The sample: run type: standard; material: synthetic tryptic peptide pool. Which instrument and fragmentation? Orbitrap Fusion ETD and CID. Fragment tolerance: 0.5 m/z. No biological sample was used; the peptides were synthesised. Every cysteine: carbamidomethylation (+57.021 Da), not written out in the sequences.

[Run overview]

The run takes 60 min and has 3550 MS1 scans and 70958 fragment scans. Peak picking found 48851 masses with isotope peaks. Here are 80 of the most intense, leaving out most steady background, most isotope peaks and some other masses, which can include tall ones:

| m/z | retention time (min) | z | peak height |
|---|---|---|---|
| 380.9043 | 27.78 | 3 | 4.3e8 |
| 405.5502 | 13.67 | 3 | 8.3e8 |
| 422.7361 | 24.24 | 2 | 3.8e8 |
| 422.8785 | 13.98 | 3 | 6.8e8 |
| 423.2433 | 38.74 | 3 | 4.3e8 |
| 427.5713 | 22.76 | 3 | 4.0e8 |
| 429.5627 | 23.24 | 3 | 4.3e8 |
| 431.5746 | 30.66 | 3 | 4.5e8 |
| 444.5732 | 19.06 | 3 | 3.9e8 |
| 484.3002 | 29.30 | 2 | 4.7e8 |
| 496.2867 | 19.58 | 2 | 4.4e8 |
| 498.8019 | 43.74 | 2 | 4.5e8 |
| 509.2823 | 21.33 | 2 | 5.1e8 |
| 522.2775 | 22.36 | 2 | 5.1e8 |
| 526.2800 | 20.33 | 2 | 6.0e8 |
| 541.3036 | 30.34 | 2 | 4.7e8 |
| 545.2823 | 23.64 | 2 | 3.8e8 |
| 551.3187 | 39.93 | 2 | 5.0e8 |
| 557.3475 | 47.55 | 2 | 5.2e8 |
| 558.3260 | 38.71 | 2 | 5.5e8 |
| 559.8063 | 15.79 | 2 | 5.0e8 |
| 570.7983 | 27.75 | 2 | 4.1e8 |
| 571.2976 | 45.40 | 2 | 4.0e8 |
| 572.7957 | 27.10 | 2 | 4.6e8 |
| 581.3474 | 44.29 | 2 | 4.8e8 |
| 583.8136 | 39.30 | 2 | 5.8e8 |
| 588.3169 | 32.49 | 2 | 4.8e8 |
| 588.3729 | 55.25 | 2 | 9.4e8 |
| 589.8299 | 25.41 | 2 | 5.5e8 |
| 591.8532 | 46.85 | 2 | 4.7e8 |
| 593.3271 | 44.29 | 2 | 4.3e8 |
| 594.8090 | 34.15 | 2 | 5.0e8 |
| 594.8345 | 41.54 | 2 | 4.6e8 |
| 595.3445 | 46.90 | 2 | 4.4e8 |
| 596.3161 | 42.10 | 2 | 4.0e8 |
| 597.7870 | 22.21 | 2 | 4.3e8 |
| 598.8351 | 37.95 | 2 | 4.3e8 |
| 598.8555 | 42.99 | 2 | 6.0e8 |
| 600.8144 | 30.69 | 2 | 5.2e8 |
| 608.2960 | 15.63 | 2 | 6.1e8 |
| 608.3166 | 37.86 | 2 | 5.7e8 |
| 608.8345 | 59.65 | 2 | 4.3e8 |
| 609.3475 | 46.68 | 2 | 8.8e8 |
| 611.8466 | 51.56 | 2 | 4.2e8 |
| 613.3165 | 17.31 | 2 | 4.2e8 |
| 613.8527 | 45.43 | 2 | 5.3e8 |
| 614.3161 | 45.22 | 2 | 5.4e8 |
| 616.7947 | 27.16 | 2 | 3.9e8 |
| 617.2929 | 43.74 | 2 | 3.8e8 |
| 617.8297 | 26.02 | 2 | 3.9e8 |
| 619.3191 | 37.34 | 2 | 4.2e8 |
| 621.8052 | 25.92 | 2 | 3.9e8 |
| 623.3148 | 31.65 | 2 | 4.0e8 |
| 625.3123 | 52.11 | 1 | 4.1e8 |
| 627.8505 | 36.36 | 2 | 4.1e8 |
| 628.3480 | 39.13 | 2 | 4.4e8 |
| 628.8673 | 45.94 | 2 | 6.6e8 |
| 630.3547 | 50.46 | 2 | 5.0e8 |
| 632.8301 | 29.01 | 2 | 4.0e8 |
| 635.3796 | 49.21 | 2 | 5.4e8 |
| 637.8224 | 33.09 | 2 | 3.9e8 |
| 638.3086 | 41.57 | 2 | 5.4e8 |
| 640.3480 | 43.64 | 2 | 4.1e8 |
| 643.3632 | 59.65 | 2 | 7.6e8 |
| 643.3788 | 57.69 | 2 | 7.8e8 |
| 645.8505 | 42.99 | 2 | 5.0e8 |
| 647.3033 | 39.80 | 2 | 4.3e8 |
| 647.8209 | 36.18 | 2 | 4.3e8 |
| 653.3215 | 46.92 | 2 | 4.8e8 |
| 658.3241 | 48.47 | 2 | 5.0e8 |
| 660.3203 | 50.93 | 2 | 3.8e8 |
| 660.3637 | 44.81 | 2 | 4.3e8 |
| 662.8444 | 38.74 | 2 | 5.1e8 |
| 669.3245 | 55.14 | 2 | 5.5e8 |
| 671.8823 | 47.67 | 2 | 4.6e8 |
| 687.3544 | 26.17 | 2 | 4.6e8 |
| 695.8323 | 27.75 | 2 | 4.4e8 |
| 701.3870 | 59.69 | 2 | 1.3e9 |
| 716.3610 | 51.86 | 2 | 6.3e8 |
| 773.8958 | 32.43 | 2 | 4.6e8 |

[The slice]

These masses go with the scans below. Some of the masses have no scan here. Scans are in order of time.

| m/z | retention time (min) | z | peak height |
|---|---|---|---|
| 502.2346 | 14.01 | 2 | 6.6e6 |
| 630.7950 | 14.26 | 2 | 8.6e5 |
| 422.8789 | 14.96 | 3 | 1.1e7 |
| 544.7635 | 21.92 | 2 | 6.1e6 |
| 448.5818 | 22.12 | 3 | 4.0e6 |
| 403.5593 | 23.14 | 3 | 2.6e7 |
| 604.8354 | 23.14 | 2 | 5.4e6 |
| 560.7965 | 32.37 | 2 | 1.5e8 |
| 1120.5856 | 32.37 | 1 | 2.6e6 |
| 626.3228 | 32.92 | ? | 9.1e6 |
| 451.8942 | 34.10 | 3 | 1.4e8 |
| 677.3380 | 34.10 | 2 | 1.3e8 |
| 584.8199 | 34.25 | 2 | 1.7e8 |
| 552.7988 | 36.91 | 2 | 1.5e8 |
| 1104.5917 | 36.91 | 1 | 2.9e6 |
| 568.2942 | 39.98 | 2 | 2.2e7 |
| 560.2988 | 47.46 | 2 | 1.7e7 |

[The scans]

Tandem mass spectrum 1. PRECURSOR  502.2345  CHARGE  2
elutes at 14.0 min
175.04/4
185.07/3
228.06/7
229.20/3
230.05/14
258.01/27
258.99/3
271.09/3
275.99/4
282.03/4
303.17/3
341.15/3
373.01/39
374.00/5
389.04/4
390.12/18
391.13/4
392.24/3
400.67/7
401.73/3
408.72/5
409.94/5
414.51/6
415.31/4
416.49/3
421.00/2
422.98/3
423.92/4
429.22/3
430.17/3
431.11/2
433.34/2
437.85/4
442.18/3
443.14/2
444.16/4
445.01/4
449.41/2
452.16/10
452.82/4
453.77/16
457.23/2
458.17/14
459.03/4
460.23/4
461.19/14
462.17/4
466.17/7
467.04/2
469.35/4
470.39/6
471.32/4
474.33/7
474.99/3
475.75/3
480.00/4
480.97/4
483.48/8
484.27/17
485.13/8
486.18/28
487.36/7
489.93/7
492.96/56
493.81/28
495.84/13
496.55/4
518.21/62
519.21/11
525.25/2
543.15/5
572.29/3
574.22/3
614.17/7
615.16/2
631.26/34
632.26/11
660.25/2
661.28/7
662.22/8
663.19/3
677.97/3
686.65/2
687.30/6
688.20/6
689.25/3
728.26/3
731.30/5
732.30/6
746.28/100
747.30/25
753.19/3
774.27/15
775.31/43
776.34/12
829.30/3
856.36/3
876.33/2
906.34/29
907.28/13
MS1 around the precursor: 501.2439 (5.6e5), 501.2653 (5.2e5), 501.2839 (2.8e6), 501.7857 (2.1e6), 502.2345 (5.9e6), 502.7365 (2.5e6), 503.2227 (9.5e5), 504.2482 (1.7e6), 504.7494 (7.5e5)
Peptide candidates:
1. PCDLGASQR (very strong, 99%)
Assignments:
mz,ion
175.04,y1
303.17,y2
390.12,y3
461.19,y4
518.21,y5
631.26,y6
746.28,y7
906.34,y8
453.77,y8^2
258.01,b2
373.01,b3
486.18,b4
543.15,b5
614.17,b6
829.30,b8
444.16,y4-NH3
728.26,y7-H2O
230.05,a2
458.17,a4
492.96,parent-H2O^2
374.00,b3 iso1
391.13,y3 iso1
462.17,y4 iso1
487.36,b4 iso1
519.21,y5 iso1
615.16,b6 iso1
632.26,y6 iso1
747.30,y7 iso1
907.28,y8 iso1

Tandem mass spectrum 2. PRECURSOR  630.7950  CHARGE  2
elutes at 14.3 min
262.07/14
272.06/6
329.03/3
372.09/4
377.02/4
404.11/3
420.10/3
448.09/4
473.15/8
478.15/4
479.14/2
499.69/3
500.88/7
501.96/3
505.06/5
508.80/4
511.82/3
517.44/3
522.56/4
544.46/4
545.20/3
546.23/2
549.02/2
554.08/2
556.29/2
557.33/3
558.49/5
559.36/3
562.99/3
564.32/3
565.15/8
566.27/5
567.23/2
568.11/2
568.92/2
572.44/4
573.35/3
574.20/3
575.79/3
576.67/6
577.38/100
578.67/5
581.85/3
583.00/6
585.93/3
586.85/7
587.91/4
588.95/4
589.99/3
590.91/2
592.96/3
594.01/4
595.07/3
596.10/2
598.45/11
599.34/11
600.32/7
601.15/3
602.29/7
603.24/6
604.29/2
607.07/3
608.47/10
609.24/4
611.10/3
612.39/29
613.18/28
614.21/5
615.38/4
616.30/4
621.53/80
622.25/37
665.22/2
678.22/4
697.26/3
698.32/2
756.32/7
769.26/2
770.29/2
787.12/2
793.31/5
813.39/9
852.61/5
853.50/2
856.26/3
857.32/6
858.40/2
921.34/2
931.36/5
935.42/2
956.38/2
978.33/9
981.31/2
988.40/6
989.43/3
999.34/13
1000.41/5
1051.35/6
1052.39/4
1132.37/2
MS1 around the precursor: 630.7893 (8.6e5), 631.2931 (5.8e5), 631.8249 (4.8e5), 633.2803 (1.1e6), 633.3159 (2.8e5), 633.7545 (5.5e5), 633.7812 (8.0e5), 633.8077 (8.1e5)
Peptide candidates:
1. GPQGQDLSTDSR (very strong, 99%)
Assignments:
mz,ion
262.07,y2
377.02,y3
478.15,y4
565.15,y5
793.31,y7
921.34,y8
978.33,y9
999.34,b10
981.31,b10-H2O
621.53,parent-H2O^2
1000.41,b10 iso1

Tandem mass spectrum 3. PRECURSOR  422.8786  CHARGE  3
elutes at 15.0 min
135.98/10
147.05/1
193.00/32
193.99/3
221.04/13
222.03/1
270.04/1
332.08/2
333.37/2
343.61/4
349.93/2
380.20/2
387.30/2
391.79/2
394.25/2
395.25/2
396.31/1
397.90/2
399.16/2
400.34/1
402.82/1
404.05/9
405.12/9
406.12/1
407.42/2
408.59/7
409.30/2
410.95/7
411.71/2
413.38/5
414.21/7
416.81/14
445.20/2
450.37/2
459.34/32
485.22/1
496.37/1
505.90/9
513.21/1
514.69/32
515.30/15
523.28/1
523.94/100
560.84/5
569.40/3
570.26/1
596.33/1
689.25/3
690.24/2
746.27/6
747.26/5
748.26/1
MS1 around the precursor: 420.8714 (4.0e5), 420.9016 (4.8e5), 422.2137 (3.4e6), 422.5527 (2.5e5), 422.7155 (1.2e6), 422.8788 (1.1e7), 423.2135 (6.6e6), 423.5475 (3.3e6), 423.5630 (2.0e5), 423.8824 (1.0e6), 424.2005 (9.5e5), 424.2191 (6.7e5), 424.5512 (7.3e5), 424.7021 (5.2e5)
Peptide candidates:
1. GYETGHHAPGLK (very strong, 99%)
Assignments:
mz,ion
414.21,y4
380.20,y7^2
408.59,y8^2
459.34,y9^2
523.94,y10^2
404.05,y11^3
221.04,b2
560.84,b11^2
450.37,y9-H2O^2
514.69,y10-H2O^2
193.00,a2
416.81,parent-H2O^3
135.98,immonium Y

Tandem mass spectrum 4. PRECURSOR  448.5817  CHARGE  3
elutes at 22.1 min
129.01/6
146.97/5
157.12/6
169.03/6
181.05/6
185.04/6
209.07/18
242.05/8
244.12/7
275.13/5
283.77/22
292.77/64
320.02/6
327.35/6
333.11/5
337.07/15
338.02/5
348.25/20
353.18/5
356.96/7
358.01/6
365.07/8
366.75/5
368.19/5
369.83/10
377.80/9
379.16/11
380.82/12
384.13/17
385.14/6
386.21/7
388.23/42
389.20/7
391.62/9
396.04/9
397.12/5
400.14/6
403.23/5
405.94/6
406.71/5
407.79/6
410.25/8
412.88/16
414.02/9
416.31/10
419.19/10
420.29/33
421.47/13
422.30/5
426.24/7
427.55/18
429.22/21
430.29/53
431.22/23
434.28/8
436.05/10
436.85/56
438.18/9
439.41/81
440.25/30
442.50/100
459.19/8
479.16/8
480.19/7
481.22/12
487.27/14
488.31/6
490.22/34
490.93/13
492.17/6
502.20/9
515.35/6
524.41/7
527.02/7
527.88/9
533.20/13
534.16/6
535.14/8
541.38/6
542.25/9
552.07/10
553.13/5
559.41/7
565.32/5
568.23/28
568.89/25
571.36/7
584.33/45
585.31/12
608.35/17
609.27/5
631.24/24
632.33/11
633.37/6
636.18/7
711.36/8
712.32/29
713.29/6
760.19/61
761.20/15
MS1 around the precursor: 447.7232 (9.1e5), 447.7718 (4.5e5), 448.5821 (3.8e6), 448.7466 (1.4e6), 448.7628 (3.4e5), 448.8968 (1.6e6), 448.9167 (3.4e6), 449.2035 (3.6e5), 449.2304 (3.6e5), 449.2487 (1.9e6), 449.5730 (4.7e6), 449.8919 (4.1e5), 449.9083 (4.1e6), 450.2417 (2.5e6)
Peptide candidates:
1. [Gln->pyro-Glu]-QPGVHEEPVLKK (very strong, 99%)
Assignments:
mz,ion
146.97,y1
275.13,y2
388.23,y3
487.27,y4
584.33,y5
292.77,y5^2
490.22,y8^2
568.23,y10^2
209.07,b2
365.07,b4
502.20,b5
631.24,b6
760.19,b7
380.82,b7^2
429.22,b8^2
420.29,b8-H2O^2
181.05,a2
442.50,parent-H2O^3
389.20,y3 iso1
488.31,y4 iso1
585.31,y5 iso1
632.33,b6 iso1
761.20,b7 iso1

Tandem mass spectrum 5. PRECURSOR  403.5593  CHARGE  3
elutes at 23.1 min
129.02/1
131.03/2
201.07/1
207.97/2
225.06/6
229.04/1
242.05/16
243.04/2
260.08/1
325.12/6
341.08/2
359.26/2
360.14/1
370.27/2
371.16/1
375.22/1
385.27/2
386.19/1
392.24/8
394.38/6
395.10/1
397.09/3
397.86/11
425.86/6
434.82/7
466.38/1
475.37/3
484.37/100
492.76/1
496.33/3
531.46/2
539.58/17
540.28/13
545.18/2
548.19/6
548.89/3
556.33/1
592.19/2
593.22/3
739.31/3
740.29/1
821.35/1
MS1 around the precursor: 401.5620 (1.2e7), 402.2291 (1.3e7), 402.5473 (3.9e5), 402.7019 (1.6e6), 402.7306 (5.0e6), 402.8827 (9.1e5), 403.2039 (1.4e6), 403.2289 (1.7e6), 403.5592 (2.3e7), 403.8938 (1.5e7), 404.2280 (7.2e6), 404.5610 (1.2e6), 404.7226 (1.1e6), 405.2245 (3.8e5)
Peptide candidates:
1. LQVENEHVLK (very strong, 99%)
Assignments:
mz,ion
359.26,y3
496.33,y4
739.31,y6
370.27,y6^2
434.82,y7^2
484.37,y8^2
548.19,y9^2
242.05,b2
225.06,b2-NH3
539.58,y9-H2O^2 or y9-NH3^2
397.86,parent-H2O^3
740.29,y6 iso1

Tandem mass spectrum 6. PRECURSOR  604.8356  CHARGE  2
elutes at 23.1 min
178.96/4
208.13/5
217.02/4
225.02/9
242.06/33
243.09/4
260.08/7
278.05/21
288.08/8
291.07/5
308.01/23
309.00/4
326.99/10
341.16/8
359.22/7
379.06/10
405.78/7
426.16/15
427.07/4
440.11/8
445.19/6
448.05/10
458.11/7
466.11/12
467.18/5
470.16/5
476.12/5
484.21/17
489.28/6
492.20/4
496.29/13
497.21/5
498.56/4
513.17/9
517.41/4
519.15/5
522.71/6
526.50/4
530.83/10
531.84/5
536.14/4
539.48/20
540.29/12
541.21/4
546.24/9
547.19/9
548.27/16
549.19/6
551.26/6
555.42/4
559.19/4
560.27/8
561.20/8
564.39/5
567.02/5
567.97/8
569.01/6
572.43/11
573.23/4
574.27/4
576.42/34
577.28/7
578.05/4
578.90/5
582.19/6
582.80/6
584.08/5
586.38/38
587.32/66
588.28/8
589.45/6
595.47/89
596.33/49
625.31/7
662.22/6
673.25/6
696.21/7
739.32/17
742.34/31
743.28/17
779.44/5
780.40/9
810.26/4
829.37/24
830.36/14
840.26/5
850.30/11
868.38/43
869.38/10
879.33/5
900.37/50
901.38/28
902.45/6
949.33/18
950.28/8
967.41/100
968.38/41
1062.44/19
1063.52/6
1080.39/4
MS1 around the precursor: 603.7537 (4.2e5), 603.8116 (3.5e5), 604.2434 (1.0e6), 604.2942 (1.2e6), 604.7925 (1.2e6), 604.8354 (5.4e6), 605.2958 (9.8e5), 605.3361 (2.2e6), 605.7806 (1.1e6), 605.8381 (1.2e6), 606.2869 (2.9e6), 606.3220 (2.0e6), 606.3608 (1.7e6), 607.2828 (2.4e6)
Same neutral mass as scan 5, in a different charge state and at about the same time. Shared peaks include scan 5's b2, y3, y4, y6, y8^2 and y9^2.
Peptide candidates:
1. LQVENEHVLK (very strong, 99%)
Assignments:
mz,ion
260.08,y2
359.22,y3
496.29,y4
625.31,y5
739.32,y6
868.38,y7
967.41,y8
484.21,y8^2
548.27,y9^2
242.06,b2
341.16,b3
470.16,b4
850.30,b7
949.33,b8
1062.44,b9
225.02,b2-NH3
696.21,b6-NH3
595.47,parent-H2O^2
497.21,y4 iso1
869.38,y7 iso1
950.28,b8 iso1
968.38,y8 iso1
1063.52,b9 iso1

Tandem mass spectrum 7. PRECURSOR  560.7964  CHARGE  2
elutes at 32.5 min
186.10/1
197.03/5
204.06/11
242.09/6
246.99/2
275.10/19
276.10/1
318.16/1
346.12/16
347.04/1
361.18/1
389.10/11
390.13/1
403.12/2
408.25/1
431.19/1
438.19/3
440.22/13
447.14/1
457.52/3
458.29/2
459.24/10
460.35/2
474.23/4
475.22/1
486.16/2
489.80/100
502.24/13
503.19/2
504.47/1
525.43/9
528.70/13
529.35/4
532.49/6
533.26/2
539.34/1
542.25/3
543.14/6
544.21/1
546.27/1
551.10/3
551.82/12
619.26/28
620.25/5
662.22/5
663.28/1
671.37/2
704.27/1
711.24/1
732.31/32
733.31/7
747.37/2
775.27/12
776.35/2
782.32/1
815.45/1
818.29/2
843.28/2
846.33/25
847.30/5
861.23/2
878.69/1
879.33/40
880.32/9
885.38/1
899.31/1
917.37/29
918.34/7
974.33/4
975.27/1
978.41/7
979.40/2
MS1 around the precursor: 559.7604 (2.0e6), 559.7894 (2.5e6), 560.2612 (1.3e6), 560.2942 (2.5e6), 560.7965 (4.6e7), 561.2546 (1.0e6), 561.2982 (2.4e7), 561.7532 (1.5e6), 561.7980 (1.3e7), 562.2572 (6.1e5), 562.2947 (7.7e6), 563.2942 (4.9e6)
Peptide candidates:
1. AAVM[Oxidation]LCLAAGK (very strong, 99%)
Assignments:
mz,ion
204.06,y2
275.10,y3
346.12,y4
459.24,y5
619.26,y6
732.31,y7
879.33,y8
440.22,y8^2
978.41,y9
489.80,y9^2
525.43,y10^2
242.09,b3
389.10,b4
502.24,b5
662.22,b6
775.27,b7
846.33,b8
917.37,b9
974.33,b10
474.23,a5
747.37,a7
551.82,parent-H2O^2
390.13,b4 iso1
460.35,y5 iso1
503.19,b5 iso1
620.25,y6 iso1
663.28,b6 iso1
733.31,y7 iso1
776.35,b7 iso1
847.30,b8 iso1
880.32,y8 iso1
918.34,b9 iso1
975.27,b10 iso1
979.40,y9 iso1

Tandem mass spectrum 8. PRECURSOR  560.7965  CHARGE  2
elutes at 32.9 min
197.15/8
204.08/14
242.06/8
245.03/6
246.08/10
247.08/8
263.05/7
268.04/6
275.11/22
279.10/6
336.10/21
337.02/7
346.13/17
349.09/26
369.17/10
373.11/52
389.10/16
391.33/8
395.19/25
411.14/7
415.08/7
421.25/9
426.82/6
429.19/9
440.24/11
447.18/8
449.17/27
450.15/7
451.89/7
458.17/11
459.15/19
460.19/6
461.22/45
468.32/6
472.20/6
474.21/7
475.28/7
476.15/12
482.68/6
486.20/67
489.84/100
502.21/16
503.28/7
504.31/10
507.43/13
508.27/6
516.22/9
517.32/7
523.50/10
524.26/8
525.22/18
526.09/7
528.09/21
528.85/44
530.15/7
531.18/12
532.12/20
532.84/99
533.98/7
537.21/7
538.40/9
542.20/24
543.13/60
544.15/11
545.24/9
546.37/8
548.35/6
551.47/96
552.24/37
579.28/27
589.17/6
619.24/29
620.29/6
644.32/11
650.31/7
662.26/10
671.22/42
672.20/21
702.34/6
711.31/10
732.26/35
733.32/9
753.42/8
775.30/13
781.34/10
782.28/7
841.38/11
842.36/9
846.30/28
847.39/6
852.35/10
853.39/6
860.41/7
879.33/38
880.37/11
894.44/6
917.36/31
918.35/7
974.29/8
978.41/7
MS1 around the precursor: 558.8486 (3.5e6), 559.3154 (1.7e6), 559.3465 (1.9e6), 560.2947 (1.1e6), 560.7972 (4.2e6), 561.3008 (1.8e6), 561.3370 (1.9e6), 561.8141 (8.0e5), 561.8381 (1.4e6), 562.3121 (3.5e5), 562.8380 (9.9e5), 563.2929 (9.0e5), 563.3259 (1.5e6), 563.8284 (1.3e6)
The same precursor as scan 7 and at about the same time. Shared peaks include that scan's y5, y6, y7, y8, y8^2, y9, y9^2 and y10^2.
Peptide candidates:
1. AAVM[Oxidation]LCLAAGK (very strong, 99%)
Assignments:
mz,ion
204.08,y2
275.11,y3
346.13,y4
459.15,y5
619.24,y6
732.26,y7
879.33,y8
440.24,y8^2
978.41,y9
489.84,y9^2
525.22,y10^2
242.06,b3
389.10,b4
502.21,b5
662.26,b6
775.30,b7
846.30,b8
917.36,b9
474.21,a5
551.47,parent-H2O^2
460.19,y5 iso1
503.28,b5 iso1
620.29,y6 iso1
733.32,y7 iso1
847.39,b8 iso1
880.37,y8 iso1
918.35,b9 iso1

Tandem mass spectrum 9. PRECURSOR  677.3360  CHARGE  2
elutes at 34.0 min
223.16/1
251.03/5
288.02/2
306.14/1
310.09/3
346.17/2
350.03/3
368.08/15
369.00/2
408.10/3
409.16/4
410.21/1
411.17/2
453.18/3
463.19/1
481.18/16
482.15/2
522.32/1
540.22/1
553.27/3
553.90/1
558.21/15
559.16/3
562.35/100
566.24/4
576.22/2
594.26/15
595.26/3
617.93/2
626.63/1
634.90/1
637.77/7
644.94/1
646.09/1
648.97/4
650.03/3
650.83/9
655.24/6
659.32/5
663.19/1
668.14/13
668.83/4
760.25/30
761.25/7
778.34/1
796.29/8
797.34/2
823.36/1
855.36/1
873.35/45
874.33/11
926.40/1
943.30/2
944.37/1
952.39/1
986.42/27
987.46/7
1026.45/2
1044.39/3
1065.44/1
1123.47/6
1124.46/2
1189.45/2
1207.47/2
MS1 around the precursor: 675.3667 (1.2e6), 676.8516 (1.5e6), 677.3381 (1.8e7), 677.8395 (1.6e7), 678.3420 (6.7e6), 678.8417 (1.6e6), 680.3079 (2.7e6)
Peptide candidates:
1. TEHLLSDFTYK (very strong, 99%)
Assignments:
mz,ion
310.09,y2
411.17,y3
558.21,y4
760.25,y6
873.35,y7
986.42,y8
1123.47,y9
562.35,y9^2
368.08,b3
481.18,b4
594.26,b5
796.29,b7
943.30,b8
1044.39,b9
655.24,y5-H2O
553.27,y9-H2O^2
350.03,b3-H2O
576.22,b5-H2O
453.18,a4
566.24,a5
668.14,parent-H2O^2
369.00,b3 iso1
482.15,b4 iso1
559.16,y4 iso1
595.26,b5 iso1
761.25,y6 iso1
797.34,b7 iso1
874.33,y7 iso1
944.37,b8 iso1
987.46,y8 iso1
1124.46,y9 iso1

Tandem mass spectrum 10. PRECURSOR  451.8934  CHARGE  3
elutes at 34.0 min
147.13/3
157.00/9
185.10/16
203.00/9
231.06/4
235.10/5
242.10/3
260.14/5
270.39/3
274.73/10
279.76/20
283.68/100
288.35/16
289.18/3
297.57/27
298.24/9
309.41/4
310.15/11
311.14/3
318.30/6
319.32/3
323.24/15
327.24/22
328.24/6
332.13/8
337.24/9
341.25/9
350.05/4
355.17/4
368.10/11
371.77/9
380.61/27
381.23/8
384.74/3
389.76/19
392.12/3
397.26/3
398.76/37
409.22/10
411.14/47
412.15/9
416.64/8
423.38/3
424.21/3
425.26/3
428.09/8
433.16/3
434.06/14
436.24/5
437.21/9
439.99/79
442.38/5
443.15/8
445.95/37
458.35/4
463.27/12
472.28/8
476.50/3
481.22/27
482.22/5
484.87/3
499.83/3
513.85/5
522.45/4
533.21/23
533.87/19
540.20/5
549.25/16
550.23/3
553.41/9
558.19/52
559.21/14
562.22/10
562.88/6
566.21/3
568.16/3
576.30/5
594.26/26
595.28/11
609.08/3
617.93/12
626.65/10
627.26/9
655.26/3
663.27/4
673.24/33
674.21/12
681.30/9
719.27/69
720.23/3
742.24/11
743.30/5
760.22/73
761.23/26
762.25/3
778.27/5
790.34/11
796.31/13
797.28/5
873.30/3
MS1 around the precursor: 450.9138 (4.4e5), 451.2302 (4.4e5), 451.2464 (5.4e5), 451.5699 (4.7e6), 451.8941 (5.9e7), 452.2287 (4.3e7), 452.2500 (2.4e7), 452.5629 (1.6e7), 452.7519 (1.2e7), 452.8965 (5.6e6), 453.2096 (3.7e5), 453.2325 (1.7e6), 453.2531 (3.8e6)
The same neutral mass as scan 9, at another charge and at about the same time. The peaks in common include that scan's b5, b7, y2, y3, y4, y6, y7 and y9^2.
Peptide candidates:
1. TEHLLSDFTYK (very strong, 99%)
Assignments:
mz,ion
147.13,y1
310.15,y2
411.14,y3
558.19,y4
279.76,y4^2
673.24,y5
337.24,y5^2
760.22,y6
380.61,y6^2
873.30,y7
437.21,y7^2
562.22,y9^2
626.65,y10^2
231.06,b2
368.10,b3
481.22,b4
594.26,b5
297.57,b5^2
681.30,b6
341.25,b6^2
796.31,b7
398.76,b7^2
472.28,b8^2
540.20,y4-H2O
350.05,b3-H2O
663.27,b6-H2O
332.13,b6-H2O^2
778.27,b7-H2O
389.76,b7-H2O^2
203.00,a2
445.95,parent-H2O^3
412.15,y3 iso1
482.22,b4 iso1
559.21,y4 iso1
595.28,b5 iso1
674.21,y5 iso1
761.23,y6 iso1
797.28,b7 iso1

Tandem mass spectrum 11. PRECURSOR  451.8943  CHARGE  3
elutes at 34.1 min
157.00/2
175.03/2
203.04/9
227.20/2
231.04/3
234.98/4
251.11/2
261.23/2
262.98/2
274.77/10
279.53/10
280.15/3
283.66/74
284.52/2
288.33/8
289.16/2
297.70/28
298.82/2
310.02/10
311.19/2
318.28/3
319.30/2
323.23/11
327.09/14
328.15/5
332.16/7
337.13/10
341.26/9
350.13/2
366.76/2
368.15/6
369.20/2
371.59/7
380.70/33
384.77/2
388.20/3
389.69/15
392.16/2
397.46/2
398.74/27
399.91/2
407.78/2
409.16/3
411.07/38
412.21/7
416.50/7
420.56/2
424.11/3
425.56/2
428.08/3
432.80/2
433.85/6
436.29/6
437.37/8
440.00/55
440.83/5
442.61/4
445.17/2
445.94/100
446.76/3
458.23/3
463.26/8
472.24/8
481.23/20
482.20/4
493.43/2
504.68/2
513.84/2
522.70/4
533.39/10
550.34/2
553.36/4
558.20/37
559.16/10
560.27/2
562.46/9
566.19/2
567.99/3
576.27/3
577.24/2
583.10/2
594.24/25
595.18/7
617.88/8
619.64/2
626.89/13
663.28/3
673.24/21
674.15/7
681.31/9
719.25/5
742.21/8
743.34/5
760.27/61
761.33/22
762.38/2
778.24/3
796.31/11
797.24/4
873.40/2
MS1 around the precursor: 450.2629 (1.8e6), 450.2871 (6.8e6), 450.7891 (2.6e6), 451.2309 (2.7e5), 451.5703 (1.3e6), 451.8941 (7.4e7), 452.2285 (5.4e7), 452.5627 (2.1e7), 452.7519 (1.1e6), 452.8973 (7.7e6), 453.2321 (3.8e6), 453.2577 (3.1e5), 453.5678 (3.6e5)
The same precursor as scan 10 and at about the same time. The peaks in common include that scan's y4^2, y5, y5^2, y6, y6^2, y7, y9^2 and y10^2.
Peptide candidates:
1. TEHLLSDFTYK (very strong, 99%)
Assignments:
mz,ion
310.02,y2
411.07,y3
558.20,y4
279.53,y4^2
673.24,y5
337.13,y5^2
760.27,y6
380.70,y6^2
873.40,y7
562.46,y9^2
626.89,y10^2
231.04,b2
368.15,b3
481.23,b4
594.24,b5
297.70,b5^2
681.31,b6
341.26,b6^2
796.31,b7
398.74,b7^2
472.24,b8^2
522.70,b9^2
617.88,y10-H2O^2
576.27,b5-H2O
663.28,b6-H2O
389.69,b7-H2O^2
203.04,a2
445.94,parent-H2O^3
369.20,b3 iso1
412.21,y3 iso1
482.20,b4 iso1
559.16,y4 iso1
674.15,y5 iso1
761.33,y6 iso1
797.24,b7 iso1

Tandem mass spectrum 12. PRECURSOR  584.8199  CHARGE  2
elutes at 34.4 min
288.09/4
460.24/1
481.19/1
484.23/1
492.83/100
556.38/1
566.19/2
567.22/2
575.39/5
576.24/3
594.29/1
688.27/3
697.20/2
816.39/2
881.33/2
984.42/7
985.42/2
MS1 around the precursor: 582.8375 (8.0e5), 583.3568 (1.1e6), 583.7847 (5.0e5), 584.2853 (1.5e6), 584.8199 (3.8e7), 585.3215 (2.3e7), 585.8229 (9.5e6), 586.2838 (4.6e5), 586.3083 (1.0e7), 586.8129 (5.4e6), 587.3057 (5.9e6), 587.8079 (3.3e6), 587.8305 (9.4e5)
Peptide candidates:
1. ALPAQLDGDLR (very strong, 99%)
Assignments:
mz,ion
288.09,y2
460.24,y4
575.39,y5
688.27,y6
984.42,y9
492.83,y9^2
481.19,b5
594.29,b6
881.33,b9
985.42,y9 iso1

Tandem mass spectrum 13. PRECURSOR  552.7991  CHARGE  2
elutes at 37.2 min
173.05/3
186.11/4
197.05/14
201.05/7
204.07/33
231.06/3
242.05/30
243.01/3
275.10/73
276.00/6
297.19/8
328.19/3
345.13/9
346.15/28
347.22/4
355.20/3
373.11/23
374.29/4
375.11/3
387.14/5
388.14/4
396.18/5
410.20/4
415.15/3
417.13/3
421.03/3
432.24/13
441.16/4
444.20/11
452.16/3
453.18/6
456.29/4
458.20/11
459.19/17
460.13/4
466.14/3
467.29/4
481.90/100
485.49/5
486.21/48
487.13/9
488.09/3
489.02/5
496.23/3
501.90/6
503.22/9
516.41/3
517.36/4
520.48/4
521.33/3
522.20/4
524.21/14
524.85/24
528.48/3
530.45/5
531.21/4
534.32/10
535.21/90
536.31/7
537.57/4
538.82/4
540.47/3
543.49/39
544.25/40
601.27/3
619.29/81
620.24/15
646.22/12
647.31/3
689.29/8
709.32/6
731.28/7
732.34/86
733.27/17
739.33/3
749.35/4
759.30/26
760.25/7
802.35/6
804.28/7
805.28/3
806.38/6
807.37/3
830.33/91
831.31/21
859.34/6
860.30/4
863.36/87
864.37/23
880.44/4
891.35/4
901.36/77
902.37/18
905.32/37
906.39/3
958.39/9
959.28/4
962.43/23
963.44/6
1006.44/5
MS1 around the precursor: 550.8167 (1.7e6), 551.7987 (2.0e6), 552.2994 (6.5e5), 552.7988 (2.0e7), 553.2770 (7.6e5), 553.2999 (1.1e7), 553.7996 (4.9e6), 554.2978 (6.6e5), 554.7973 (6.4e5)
Compared with scan 7, this peptide measures about 15.99 Da lighter. Recurring here: scan 7's b3, y2, y3, y4, y5, y6 and y7. Shifted by that mass: that scan's b4 to 373.11, b5 to 486.21, b6 to 646.22, b7 to 759.30, b8 to 830.33.
Peptide candidates:
1. AAVMLCLAAGK (very strong, 99%)
Assignments:
mz,ion
204.07,y2
275.10,y3
346.15,y4
459.19,y5
619.29,y6
732.34,y7
863.36,y8
432.24,y8^2
962.43,y9
481.90,y9^2
242.05,b3
373.11,b4
486.21,b5
646.22,b6
759.30,b7
830.33,b8
901.36,b9
958.39,b10
355.20,b4-H2O
345.13,a4
458.20,a5
543.49,parent-H2O^2
374.29,b4 iso1
460.13,y5 iso1
487.13,b5 iso1
620.24,y6 iso1
647.31,b6 iso1
733.27,y7 iso1
760.25,b7 iso1
831.31,b8 iso1
864.37,y8 iso1
902.37,b9 iso1
959.28,b10 iso1
963.44,y9 iso1

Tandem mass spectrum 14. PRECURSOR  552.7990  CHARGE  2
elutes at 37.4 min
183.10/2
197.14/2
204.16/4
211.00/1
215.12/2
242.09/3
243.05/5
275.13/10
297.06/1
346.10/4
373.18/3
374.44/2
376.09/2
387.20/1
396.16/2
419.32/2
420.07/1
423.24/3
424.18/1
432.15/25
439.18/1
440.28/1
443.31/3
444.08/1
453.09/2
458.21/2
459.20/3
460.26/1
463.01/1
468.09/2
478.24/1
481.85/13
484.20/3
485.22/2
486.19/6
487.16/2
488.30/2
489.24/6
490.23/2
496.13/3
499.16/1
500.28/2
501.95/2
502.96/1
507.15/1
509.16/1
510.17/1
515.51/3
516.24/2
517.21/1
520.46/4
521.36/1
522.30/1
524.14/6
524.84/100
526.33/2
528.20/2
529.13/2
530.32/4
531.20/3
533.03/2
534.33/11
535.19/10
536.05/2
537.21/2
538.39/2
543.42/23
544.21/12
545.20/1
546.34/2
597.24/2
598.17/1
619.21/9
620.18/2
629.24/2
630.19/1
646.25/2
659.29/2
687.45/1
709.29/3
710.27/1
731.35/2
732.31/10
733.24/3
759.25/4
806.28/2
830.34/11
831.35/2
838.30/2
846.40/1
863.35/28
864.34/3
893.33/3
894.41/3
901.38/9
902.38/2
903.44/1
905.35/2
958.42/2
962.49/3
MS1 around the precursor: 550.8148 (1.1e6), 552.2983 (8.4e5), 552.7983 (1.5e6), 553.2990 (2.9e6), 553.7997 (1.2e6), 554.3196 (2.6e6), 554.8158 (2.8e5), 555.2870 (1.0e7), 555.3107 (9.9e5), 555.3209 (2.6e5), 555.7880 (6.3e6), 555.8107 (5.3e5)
The same precursor as scan 13 and at about the same time. Recurring here: scan 13's y4, y5, y6, y7, y8, y8^2, y9 and y9^2.
Peptide candidates:
1. AAVMLCLAAGK (very strong, 99%)
Assignments:
mz,ion
204.16,y2
275.13,y3
346.10,y4
459.20,y5
619.21,y6
732.31,y7
863.35,y8
432.15,y8^2
962.49,y9
481.85,y9^2
242.09,b3
373.18,b4
486.19,b5
646.25,b6
759.25,b7
830.34,b8
901.38,b9
468.09,b5-H2O
458.21,a5
487.16,b5 iso1
620.18,y6 iso1
733.24,y7 iso1
831.35,b8 iso1
864.34,y8 iso1
902.38,b9 iso1

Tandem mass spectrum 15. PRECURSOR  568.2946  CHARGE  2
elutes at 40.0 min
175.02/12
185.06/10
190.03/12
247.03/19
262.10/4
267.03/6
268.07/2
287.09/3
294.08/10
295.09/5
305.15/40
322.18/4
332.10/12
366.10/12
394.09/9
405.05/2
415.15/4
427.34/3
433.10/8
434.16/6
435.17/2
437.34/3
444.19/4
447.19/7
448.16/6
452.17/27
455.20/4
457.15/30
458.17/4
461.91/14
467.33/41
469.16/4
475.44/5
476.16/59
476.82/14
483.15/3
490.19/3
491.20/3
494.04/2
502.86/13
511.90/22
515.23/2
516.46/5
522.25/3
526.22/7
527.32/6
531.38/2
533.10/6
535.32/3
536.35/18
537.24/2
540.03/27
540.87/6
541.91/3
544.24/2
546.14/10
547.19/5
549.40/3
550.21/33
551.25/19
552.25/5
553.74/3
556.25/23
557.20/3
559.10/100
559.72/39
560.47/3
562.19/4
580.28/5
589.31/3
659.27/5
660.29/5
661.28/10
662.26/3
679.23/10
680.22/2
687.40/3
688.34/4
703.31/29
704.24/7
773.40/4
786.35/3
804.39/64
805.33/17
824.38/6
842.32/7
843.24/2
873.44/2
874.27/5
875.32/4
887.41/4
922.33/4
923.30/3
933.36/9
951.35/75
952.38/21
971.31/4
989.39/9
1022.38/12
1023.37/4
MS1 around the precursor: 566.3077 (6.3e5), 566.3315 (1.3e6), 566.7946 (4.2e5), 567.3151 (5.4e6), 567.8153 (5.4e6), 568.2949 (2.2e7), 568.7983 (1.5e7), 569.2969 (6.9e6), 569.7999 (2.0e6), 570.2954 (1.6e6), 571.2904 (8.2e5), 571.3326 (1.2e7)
Peptide candidates:
1. LAM[Oxidation]TFVYFK (very strong, 99%)
Assignments:
mz,ion
294.08,y2
457.15,y3
556.25,y4
703.31,y5
804.39,y6
951.35,y7
476.16,y7^2
1022.38,y8
511.90,y8^2
185.06,b2
332.10,b3
433.10,b4
580.28,b5
679.23,b6
842.32,b7
989.39,b8
786.35,y6-H2O
933.36,y7-H2O
467.33,y7-H2O^2
502.86,y8-H2O^2
415.15,b4-H2O
562.19,b5-H2O
661.28,b6-H2O
824.38,b7-H2O
971.31,b8-H2O
559.10,parent-H2O^2
458.17,y3 iso1
557.20,y4 iso1
662.26,b6-H2O iso1
680.22,b6 iso1
704.24,y5 iso1
805.33,y6 iso1
843.24,b7 iso1
952.38,y7 iso1
1023.37,y8 iso1

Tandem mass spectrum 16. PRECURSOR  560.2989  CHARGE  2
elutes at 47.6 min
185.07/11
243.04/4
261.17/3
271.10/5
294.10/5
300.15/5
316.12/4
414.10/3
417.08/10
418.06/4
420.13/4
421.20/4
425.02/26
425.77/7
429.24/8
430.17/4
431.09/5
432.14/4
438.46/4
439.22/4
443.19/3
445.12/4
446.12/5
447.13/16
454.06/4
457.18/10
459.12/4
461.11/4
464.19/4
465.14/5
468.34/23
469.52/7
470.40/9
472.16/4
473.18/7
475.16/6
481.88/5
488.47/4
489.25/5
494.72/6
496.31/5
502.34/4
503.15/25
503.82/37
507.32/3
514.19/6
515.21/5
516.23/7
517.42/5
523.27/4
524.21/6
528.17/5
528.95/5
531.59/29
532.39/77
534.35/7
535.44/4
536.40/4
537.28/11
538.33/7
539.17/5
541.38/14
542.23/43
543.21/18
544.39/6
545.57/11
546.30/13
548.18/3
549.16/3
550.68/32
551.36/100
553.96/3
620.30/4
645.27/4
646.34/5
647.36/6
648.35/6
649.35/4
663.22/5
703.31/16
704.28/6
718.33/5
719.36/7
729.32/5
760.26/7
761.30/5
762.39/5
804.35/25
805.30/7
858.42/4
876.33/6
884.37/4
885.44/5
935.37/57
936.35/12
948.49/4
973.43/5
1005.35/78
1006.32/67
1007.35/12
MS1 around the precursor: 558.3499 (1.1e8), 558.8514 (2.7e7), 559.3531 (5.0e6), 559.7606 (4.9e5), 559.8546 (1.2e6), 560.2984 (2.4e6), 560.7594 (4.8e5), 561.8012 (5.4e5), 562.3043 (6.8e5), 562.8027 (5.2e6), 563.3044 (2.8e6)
Relative to scan 15, the neutral mass is about 15.99 Da lighter. Shared peaks include scan 15's b2, y2, y3, y5 and y6. Moved by the same mass: that scan's b3 to 316.12, b4 to 417.08, b6 to 663.22, b8 to 973.43, y7 to 935.37.
Peptide candidates:
1. LAMTFVYFK (very strong, 99%)
Assignments:
mz,ion
294.10,y2
457.18,y3
703.31,y5
804.35,y6
935.37,y7
468.34,y7^2
503.82,y8^2
185.07,b2
316.12,b3
417.08,b4
663.22,b6
973.43,b8
546.30,b5-H2O
645.27,b6-H2O
551.36,parent-H2O^2
704.28,y5 iso1
805.30,y6 iso1
936.35,y7 iso1

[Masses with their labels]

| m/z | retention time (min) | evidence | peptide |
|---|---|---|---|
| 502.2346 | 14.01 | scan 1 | PCDLGASQR |
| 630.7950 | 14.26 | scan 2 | GPQGQDLSTDSR |
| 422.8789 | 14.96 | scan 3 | GYETGHHAPGLK |
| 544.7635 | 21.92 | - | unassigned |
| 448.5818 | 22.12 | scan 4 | [Gln->pyro-Glu]-QPGVHEEPVLKK |
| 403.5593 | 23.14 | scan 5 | LQVENEHVLK |
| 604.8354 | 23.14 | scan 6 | LQVENEHVLK |
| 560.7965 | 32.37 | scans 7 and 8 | AAVM[Oxidation]LCLAAGK |
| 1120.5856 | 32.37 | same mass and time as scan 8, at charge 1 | AAVM[Oxidation]LCLAAGK |
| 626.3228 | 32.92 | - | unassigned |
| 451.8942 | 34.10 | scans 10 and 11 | TEHLLSDFTYK |
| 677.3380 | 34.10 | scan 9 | TEHLLSDFTYK |
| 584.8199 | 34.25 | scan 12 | ALPAQLDGDLR |
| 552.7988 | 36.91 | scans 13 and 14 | AAVMLCLAAGK |
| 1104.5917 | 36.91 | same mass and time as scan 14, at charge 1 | AAVMLCLAAGK |
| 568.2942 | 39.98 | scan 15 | LAM[Oxidation]TFVYFK |
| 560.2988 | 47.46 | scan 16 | LAMTFVYFK |